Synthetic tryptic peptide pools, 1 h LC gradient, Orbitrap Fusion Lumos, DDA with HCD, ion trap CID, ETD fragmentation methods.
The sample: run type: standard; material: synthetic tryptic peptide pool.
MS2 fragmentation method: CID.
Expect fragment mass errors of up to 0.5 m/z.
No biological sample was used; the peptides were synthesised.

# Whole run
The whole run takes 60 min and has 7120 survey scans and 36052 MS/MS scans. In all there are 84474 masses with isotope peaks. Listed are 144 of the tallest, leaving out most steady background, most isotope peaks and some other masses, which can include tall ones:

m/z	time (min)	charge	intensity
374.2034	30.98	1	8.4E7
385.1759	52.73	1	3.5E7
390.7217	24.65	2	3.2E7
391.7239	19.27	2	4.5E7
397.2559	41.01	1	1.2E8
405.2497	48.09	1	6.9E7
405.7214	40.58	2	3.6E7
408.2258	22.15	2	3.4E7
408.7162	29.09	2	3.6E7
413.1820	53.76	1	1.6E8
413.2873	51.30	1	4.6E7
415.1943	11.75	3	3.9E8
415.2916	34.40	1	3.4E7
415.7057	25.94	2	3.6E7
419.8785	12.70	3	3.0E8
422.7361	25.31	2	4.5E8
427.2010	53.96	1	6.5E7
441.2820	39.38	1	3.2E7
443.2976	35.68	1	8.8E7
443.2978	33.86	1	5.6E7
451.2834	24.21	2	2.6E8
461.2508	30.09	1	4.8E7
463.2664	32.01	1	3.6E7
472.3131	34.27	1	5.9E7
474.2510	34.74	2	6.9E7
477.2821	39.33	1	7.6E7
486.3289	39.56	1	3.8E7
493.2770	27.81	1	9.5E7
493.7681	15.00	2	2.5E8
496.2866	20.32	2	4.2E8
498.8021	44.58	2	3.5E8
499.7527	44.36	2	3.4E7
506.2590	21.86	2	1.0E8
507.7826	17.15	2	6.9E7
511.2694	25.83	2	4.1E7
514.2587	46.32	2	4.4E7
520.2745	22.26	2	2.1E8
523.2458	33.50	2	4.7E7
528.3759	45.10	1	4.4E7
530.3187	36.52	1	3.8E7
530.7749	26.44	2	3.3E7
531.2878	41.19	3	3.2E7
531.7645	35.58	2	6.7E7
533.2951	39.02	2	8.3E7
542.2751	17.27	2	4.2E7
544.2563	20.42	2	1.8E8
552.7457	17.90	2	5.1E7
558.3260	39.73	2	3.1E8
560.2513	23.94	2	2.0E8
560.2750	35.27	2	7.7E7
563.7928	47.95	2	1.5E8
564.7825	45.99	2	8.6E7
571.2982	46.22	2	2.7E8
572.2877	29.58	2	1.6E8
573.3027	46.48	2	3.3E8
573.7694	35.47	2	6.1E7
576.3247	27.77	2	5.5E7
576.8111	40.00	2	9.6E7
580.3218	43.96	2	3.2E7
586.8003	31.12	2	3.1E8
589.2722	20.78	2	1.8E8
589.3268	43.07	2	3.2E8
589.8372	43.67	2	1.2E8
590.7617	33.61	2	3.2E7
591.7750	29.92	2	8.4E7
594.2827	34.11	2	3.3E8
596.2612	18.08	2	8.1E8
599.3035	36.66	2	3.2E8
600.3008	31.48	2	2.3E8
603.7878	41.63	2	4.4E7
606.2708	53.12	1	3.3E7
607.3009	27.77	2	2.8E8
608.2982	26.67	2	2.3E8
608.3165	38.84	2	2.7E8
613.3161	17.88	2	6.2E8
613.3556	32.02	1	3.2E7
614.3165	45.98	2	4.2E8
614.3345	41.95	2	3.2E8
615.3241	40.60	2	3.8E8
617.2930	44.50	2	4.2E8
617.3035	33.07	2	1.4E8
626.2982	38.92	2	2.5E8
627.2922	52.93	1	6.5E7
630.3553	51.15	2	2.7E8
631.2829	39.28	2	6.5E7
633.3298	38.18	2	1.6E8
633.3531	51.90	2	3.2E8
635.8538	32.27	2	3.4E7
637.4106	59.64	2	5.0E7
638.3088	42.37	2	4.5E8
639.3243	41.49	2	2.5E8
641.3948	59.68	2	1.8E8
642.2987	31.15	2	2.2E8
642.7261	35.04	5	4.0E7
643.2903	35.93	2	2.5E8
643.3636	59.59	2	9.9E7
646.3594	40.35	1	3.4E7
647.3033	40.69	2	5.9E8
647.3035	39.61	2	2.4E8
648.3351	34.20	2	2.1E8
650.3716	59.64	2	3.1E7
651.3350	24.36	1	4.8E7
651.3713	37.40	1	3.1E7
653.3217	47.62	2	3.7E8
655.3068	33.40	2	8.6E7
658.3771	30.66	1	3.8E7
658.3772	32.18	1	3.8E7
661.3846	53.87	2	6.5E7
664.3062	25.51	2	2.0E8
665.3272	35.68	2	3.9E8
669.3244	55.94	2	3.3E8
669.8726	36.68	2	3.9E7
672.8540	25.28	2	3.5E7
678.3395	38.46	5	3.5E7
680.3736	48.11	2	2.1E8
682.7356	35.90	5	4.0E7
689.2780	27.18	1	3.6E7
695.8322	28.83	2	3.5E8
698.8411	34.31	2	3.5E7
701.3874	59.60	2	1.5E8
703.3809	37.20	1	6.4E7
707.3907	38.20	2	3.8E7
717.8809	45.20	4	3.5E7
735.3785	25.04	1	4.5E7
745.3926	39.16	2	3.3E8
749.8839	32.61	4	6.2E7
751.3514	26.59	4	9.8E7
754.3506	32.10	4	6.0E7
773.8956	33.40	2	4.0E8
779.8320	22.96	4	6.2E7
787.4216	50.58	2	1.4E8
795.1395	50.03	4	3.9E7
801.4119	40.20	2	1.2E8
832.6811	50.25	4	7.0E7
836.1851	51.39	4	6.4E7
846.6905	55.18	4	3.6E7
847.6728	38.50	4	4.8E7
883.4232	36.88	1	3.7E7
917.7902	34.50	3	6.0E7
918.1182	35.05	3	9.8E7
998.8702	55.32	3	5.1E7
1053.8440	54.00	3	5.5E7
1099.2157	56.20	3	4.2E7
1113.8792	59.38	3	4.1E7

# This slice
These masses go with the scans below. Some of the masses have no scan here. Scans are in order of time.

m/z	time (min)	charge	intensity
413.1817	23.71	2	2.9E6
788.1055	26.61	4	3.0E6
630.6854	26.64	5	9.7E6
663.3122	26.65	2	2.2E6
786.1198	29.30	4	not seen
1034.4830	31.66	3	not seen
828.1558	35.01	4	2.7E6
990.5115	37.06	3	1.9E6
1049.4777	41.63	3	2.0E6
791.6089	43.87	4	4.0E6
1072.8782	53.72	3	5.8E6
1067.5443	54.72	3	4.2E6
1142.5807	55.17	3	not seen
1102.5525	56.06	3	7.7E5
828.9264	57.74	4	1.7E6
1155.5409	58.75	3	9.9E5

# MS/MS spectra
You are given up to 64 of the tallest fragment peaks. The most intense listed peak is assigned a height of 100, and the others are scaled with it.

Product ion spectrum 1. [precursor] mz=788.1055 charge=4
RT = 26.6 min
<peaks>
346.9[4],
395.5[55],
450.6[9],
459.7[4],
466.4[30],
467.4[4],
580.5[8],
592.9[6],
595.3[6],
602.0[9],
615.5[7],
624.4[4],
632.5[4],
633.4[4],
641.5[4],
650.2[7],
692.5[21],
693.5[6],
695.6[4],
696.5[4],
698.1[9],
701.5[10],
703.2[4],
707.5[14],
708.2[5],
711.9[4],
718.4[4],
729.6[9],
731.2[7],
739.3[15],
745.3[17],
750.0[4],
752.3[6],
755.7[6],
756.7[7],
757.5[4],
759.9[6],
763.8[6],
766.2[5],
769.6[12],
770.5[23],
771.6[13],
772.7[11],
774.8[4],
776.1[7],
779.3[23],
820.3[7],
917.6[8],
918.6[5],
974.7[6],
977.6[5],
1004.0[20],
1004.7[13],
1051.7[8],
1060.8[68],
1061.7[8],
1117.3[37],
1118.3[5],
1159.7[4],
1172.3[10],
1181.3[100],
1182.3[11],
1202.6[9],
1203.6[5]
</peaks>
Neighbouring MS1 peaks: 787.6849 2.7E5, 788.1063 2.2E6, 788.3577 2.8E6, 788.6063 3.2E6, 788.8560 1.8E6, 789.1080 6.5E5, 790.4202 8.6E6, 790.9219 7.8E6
Potential peptides:
1. GSDTDSEHSAAGSPPC(cam)HSPELLQPPEPGHR | 90%
What each peak is: y(7)++ at 395.5 | y(4) at 466.4 | y(4) M+1 at 467.4 | b(13)++ at 602.0 | y(6) at 692.5 | y(6) M+1 at 693.5 | y(19)+++ at 698.1 | b(21)+++ at 707.5 | b(22)+++ at 745.3 | b(16)++ at 779.3 | y(8) at 917.6 | y(8) M+1 at 918.6 | y(17)++ at 974.7 | b(20)++ at 1004.0 | b(21)++ at 1060.8 | b(22)++ at 1117.3 | b(23)-H2O++ at 1172.3 | b(23)++ at 1181.3 | b(13) at 1202.6 | b(13) M+1 at 1203.6

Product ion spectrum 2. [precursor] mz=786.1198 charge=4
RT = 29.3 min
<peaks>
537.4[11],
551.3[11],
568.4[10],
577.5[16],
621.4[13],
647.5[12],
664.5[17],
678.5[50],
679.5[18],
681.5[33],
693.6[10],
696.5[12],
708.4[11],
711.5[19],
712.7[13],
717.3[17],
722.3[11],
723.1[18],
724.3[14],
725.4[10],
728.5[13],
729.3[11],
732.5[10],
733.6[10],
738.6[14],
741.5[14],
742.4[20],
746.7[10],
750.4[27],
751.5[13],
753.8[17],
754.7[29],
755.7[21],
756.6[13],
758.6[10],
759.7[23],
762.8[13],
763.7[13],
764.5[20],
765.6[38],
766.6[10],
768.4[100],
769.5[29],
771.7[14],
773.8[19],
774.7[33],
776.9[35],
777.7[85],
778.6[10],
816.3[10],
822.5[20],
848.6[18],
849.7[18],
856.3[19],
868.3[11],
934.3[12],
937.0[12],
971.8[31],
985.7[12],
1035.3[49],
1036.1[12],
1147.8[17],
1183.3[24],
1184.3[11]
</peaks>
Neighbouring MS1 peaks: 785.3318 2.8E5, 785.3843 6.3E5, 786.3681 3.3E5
Potential peptides:
1. TQSEDRVELDSQSPHDEDPQAVTYAPVK | 65%
What each peak is: y(5) at 577.5 | y(6) at 678.5 | y(6) M+1 at 679.5 | b(13)++ at 738.6 | b(20)+++ at 765.6 | y(7) at 777.7 | y(7) M+1 at 778.6 | y(8) at 848.6 | y(26)+++ at 971.8 | b(18)++ at 1035.3 | b(20)++ at 1147.8 | b(21)++ at 1183.3

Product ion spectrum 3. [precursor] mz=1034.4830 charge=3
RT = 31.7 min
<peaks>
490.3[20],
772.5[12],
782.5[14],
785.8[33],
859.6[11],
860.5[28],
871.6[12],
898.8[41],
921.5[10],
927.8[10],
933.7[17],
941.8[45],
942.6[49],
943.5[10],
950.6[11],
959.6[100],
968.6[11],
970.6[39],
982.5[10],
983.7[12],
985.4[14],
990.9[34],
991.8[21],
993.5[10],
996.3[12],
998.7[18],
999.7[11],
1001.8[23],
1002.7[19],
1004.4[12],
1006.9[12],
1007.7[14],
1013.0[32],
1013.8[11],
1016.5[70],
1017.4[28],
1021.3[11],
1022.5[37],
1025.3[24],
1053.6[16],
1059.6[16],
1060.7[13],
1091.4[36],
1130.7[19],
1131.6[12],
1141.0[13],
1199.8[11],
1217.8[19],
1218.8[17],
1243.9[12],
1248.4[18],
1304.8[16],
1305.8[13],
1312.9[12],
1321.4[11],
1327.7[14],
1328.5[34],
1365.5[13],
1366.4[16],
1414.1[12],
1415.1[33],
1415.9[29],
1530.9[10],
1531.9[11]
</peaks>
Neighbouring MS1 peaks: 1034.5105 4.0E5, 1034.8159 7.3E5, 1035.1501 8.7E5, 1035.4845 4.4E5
Potential peptides:
1. YDAQESQVSLDGRSSPSQIATVTGNM(ox)ESK | 90%
What each peak is: y(7) at 782.5 | b(8) at 921.5 | y(18)++ at 933.7 | y(27)+++ at 941.8 | b(18)-H2O++ at 959.6 | b(18)++ at 968.6 | y(9) at 982.5 | y(19)++ at 990.9 | b(19)++ at 1025.3 | y(10) at 1053.6 | y(21)++ at 1091.4 | y(22)++ at 1141.0 | y(24)++ at 1248.4 | y(25)++ at 1312.9

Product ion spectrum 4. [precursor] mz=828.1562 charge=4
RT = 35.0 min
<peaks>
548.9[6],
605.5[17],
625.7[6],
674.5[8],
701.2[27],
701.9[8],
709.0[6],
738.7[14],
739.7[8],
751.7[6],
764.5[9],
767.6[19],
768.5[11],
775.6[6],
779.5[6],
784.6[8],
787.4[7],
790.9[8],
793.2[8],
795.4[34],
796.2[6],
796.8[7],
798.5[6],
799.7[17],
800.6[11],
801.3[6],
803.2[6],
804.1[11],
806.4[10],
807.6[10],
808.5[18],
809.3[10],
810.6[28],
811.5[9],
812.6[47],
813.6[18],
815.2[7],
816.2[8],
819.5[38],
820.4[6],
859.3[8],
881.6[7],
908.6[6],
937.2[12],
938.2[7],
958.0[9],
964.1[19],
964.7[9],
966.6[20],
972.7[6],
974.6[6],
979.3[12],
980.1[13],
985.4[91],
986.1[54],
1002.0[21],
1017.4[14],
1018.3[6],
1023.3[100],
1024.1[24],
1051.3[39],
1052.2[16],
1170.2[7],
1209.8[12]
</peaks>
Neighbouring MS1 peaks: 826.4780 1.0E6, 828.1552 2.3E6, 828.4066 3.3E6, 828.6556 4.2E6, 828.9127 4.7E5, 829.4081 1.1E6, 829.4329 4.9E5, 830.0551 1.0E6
Potential peptides:
1. DQLGSSFHSHLPELHM(ox)FQTEGKIGNQVEK | 98%
What each peak is: b(10)++ at 548.9 | b(11)++ at 605.5 | y(6) at 674.5 | y(18)+++ at 701.2 | y(7) at 787.4 | y(14)++ at 812.6 | y(22)+++ at 859.3 | y(15)++ at 881.6 | y(9) at 972.7 | b(26)+++ or y(26)-H2O+++ at 979.3 | y(26)+++ at 985.4 | y(27)+++ at 1023.3 | y(18)++ at 1051.3

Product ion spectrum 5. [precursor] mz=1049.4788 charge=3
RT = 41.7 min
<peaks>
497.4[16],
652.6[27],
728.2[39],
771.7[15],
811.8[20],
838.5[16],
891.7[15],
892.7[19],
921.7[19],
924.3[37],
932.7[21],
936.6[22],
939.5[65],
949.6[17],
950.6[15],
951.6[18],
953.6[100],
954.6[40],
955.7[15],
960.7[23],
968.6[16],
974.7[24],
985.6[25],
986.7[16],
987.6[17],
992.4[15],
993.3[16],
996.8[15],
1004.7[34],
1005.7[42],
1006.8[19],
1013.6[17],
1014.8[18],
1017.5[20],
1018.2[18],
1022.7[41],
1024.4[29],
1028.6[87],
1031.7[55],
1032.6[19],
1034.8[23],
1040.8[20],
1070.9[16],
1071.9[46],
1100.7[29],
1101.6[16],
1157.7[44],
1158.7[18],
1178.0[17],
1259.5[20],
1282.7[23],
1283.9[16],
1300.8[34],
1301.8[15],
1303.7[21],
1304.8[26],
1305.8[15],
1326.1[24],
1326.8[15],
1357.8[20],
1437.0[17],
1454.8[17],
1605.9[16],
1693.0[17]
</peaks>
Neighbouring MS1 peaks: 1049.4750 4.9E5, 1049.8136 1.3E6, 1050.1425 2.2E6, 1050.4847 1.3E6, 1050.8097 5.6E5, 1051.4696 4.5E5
Potential peptides:
1. C(pyrocam)TSPGGSYGHLSIGTM(ox)SPSLGFPAQMNHQK | 35%
What each peak is: y(13)++ at 728.2 | y(14)++ at 771.7 | y(17)++ at 924.3 | y(8)-NH3 at 936.6 | y(8) at 953.6 | y(8) M+1 at 954.6 | y(28)+++ at 968.6 | b(10) at 987.6 | y(19)++ or b(21)++ at 1024.4 | y(20)-H2O++ at 1071.9 | y(9) at 1100.7 | y(9) M+1 at 1101.6 | y(10) at 1157.7 | y(10) M+1 at 1158.7 | y(22)++ at 1178.0 | y(23)++ at 1259.5 | b(13)-H2O at 1282.7 | b(13)-H2O M+1 at 1283.9 | b(13) at 1300.8 | b(13) M+1 at 1301.8 | y(12) or b(14) at 1357.8 | b(28)++ at 1437.0 | y(13) at 1454.8 | b(16) at 1605.9

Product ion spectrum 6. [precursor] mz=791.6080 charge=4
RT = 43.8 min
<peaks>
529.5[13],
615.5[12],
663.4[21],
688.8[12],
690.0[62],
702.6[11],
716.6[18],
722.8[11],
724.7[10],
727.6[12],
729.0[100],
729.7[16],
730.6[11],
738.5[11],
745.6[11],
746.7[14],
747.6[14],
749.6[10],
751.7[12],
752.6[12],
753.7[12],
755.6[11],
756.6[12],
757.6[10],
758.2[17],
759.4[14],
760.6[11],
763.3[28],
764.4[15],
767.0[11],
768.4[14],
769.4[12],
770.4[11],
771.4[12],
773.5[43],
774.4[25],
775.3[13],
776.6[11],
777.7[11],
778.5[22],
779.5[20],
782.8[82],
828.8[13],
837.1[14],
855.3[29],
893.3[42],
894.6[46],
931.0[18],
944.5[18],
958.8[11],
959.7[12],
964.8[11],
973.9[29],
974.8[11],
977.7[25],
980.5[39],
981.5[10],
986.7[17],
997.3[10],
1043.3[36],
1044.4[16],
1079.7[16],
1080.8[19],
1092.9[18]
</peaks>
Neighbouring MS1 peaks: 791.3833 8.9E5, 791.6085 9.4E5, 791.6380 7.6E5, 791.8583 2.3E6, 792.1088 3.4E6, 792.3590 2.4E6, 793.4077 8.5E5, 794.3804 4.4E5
Potential peptides:
1. HTAPVSPHSTFFDTFDPSLVSTEDEEDR | 90%
What each peak is: y(5) at 663.4 | b(20)+++ at 729.0 | b(15)++ at 837.1 | y(7) at 893.3 | b(16)++ at 894.6 | y(8) at 980.5 | y(8) M+1 at 981.5 | b(18)++ at 986.7 | b(19)++ at 1043.3 | y(9) at 1079.7 | b(20)++ at 1092.9

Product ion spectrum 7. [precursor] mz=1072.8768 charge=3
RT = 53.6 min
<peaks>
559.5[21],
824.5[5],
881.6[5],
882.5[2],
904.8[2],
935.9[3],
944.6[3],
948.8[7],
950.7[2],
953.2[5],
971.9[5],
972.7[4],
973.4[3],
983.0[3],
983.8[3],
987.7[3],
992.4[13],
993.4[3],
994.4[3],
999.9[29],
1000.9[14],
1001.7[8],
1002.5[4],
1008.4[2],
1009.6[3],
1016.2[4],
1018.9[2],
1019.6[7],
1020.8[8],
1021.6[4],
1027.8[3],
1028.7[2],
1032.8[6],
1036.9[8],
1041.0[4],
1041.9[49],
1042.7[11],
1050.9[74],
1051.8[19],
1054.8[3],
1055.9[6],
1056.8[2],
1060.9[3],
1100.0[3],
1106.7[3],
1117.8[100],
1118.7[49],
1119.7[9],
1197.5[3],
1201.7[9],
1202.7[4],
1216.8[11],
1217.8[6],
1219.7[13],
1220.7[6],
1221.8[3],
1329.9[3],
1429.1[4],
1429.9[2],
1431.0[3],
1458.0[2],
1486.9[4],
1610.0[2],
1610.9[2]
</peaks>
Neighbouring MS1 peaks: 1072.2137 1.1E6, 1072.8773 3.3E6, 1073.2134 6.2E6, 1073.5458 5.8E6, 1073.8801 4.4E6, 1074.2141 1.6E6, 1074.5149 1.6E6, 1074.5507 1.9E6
Potential peptides:
1. M(ox)HATFSAAWSLPGLGQDTLVPPVYTVSQAR | 90%
What each peak is: y(10)++ at 559.5 | y(7) at 824.5 | b(18)++ at 944.6 | b(19)-H2O++ at 992.4 | y(19)++ at 999.9 | b(9) at 1019.6 | y(9) at 1020.8 | y(9) M+1 at 1021.6 | b(20)-H2O++ at 1041.9 | b(20)++ at 1050.9 | y(21)++ at 1100.0 | b(10) at 1106.7 | y(10) at 1117.8 | y(10) M+1 at 1118.7 | b(11)-H2O at 1201.7 | b(11)-H2O M+1 at 1202.7 | y(11) at 1216.8 | y(11) M+1 at 1217.8 | b(11) at 1219.7 | b(11) M+1 at 1220.7 | y(12) at 1329.9 | y(13) at 1431.0 | b(14) at 1486.9

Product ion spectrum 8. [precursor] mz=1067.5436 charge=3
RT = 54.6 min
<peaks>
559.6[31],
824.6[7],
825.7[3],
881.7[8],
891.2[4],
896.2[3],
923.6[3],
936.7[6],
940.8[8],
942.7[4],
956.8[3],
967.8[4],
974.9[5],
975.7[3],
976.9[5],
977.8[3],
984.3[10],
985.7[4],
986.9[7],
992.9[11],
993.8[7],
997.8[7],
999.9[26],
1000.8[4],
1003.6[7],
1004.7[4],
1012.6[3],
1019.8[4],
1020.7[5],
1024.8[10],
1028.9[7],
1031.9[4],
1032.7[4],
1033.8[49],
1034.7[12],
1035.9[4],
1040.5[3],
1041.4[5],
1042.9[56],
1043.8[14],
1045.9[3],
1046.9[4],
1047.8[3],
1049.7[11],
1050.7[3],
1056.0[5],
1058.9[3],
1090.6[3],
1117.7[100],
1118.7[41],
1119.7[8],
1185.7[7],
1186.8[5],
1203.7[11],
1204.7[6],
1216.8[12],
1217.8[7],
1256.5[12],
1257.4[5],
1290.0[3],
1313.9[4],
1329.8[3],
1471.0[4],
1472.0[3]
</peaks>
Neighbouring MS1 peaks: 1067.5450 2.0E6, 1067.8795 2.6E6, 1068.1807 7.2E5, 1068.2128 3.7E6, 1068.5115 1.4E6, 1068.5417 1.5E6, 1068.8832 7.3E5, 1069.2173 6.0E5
Relative to scan 7, this peptide measures about 16.00 Da lighter. The peaks in common include scan 7's y(7), y(9), y(10), y(10)++, y(11), y(12) and y(19)++. Moved by the same mass, divided by the ion's charge: that scan's b(10) to 1090.6, b(11) to 1203.7, b(18)++ to 936.7, b(20)++ to 1042.9.
Potential peptides:
1. MHATFSAAWSLPGLGQDTLVPPVYTVSQAR | 90%
What each peak is: y(10)++ at 559.6 | y(7) at 824.6 | y(7) M+1 at 825.7 | y(8) at 923.6 | b(18)++ at 936.7 | b(19)-H2O++ at 984.3 | b(19)++ at 992.9 | y(19)++ at 999.9 | y(9) at 1020.7 | b(20)-H2O++ at 1033.8 | b(20)++ at 1042.9 | b(10) at 1090.6 | y(10) at 1117.7 | y(10) M+1 at 1118.7 | b(11)-H2O at 1185.7 | b(11)-H2O M+1 at 1186.8 | b(11) at 1203.7 | b(11) M+1 at 1204.7 | y(11) at 1216.8 | y(11) M+1 at 1217.8 | y(12) at 1329.8

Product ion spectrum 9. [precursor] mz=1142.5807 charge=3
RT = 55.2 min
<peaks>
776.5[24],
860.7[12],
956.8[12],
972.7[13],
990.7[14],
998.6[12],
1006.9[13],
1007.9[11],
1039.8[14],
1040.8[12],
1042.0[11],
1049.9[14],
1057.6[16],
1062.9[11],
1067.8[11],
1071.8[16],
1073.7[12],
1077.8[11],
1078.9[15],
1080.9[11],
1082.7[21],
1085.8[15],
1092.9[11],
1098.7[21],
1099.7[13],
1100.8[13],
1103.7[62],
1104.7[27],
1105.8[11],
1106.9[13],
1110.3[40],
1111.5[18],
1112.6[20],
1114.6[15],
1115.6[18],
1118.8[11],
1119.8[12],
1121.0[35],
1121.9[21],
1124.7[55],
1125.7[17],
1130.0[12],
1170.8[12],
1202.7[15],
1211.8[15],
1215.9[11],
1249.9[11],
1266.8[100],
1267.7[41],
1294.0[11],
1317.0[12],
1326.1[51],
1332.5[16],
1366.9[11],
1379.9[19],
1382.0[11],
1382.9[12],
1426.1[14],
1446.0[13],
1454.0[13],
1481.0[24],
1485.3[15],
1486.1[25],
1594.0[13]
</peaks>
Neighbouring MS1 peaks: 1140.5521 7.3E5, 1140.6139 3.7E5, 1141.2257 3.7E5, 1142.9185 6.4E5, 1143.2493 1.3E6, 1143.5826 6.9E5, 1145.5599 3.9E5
Potential peptides:
1. KNWFSLPVTATAENC(cam)ILTIYPYM(ox)AIHLDK | 99%
What each peak is: b(6) at 776.5 | b(15)++ at 860.7 | b(8) at 972.7 | b(19)-H2O++ at 1071.8 | b(9) at 1073.7 | b(19)++ at 1080.9 | y(9) at 1103.7 | y(9) M+1 at 1104.7 | y(10) at 1266.8 | y(10) M+1 at 1267.7 | y(23)++ at 1326.1 | y(11) at 1379.9 | y(25)++ at 1426.1 | y(12) at 1481.0 | y(13) at 1594.0

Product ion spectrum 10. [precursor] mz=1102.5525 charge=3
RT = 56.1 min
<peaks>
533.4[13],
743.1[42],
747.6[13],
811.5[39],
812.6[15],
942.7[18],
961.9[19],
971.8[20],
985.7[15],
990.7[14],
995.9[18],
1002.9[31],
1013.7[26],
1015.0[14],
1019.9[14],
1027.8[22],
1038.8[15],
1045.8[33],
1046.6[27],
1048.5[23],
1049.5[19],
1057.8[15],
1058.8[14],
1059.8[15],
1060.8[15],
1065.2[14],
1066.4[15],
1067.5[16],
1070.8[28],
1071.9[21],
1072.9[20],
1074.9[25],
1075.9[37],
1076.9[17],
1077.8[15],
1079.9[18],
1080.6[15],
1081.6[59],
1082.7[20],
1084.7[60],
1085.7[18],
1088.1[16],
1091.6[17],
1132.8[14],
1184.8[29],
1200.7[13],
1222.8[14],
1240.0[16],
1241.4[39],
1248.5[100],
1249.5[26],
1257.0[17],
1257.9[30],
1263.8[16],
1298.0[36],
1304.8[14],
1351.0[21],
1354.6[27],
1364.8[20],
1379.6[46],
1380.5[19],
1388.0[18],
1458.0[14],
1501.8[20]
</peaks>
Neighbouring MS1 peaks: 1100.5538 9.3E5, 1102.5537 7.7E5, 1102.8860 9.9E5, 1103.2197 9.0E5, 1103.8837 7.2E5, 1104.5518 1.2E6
Potential peptides:
1. LEENLIILSQVMGM(ox)AYPSC(cam)HSC(cam)VLILGNK | 75%
2. LEENLIILSQVM(ox)GMAYPSC(cam)HSC(cam)VLILGNK | 15%
The doubt is over which residue is modified.
What each peak is, taking the likeliest candidate: y(13)++ at 743.1 | y(17)++ at 961.9 | y(18)++ at 1027.8 | y(28)+++ at 1065.2 | y(21)++ at 1184.8 | y(22)++ at 1241.4 | y(23)++ at 1298.0 | y(24)++ at 1354.6

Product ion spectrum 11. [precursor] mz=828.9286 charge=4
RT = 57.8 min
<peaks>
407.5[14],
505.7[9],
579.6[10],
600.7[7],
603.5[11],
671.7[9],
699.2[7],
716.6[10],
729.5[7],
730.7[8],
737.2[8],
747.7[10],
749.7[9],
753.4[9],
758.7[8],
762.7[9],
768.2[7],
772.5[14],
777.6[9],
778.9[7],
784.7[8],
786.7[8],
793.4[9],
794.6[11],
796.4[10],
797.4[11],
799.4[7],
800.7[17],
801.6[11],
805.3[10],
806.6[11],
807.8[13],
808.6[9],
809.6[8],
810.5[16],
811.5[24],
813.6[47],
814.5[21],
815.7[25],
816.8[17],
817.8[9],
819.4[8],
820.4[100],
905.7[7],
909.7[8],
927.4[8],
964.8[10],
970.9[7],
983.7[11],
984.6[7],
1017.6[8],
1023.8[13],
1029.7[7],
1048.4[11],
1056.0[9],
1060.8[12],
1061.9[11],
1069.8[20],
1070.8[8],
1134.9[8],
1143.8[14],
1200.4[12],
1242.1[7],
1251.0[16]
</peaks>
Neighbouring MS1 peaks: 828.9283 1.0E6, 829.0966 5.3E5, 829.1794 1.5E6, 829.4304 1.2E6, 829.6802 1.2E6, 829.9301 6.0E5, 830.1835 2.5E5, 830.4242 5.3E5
Potential peptides:
1. QVLSDLQRDLDSHTLIMGDFNTPLSILDR | 90%
What each peak is: y(7)++ at 407.5 | y(5) at 603.5 | y(6) at 716.6 | b(7) at 784.7 | b(21)+++ at 800.7 | b(14)++ at 805.3 | y(7) at 813.6 | y(7) M+1 at 814.5 | b(17)++ at 983.7 | b(19)++ at 1069.8 | b(21)++ at 1200.4 | b(22)++ at 1251.0

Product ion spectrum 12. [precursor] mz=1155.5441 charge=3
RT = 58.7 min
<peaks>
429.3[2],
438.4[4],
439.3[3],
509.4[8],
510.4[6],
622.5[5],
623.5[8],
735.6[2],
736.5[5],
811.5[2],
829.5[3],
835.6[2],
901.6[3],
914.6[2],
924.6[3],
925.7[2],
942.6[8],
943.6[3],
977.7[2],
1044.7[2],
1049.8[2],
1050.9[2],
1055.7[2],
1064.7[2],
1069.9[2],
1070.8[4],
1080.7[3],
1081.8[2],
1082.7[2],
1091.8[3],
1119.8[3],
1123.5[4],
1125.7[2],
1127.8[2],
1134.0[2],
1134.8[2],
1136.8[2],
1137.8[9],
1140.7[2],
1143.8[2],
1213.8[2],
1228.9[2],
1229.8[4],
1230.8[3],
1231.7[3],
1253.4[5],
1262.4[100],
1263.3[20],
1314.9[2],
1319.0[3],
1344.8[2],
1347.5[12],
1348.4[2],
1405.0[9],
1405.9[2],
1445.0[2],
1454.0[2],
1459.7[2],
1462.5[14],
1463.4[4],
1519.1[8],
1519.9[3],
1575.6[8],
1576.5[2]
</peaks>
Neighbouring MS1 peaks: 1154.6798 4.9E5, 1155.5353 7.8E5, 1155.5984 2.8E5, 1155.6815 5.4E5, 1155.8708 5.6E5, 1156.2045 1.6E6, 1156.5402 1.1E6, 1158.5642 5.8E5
Potential peptides:
1. WELLDDGIPGTEGEFFAKDLSQDTWYEFR | 90%
What each peak is: b(7) at 829.5 | y(6) at 901.6 | b(8) at 942.6 | b(8) M+1 at 943.6 | y(20)++ at 1213.8 | y(21)++ at 1262.4 | y(10) at 1344.8 | y(23)++ at 1347.5 | y(24)++ at 1405.0 | y(11) at 1459.7 | y(25)++ at 1462.5 | y(27)++ at 1575.6

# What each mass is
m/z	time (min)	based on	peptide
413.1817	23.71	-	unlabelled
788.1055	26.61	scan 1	GSDTDSEHSAAGSPPC(cam)HSPELLQPPEPGHR
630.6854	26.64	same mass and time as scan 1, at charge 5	GSDTDSEHSAAGSPPC(cam)HSPELLQPPEPGHR
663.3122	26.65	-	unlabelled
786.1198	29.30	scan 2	TQSEDRVELDSQSPHDEDPQAVTYAPVK (uncertain)
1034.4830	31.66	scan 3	YDAQESQVSLDGRSSPSQIATVTGNM(ox)ESK
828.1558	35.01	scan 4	DQLGSSFHSHLPELHM(ox)FQTEGKIGNQVEK
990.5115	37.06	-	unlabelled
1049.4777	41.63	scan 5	C(pyrocam)TSPGGSYGHLSIGTM(ox)SPSLGFPAQMNHQK (only a guess)
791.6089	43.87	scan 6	HTAPVSPHSTFFDTFDPSLVSTEDEEDR
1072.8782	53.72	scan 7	M(ox)HATFSAAWSLPGLGQDTLVPPVYTVSQAR
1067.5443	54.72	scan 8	MHATFSAAWSLPGLGQDTLVPPVYTVSQAR
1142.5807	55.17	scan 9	KNWFSLPVTATAENC(cam)ILTIYPYM(ox)AIHLDK
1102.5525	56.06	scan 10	LEENLIILSQVMGM(ox)AYPSC(cam)HSC(cam)VLILGNK (site uncertain)
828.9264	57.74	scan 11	QVLSDLQRDLDSHTLIMGDFNTPLSILDR
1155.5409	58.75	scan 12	WELLDDGIPGTEGEFFAKDLSQDTWYEFR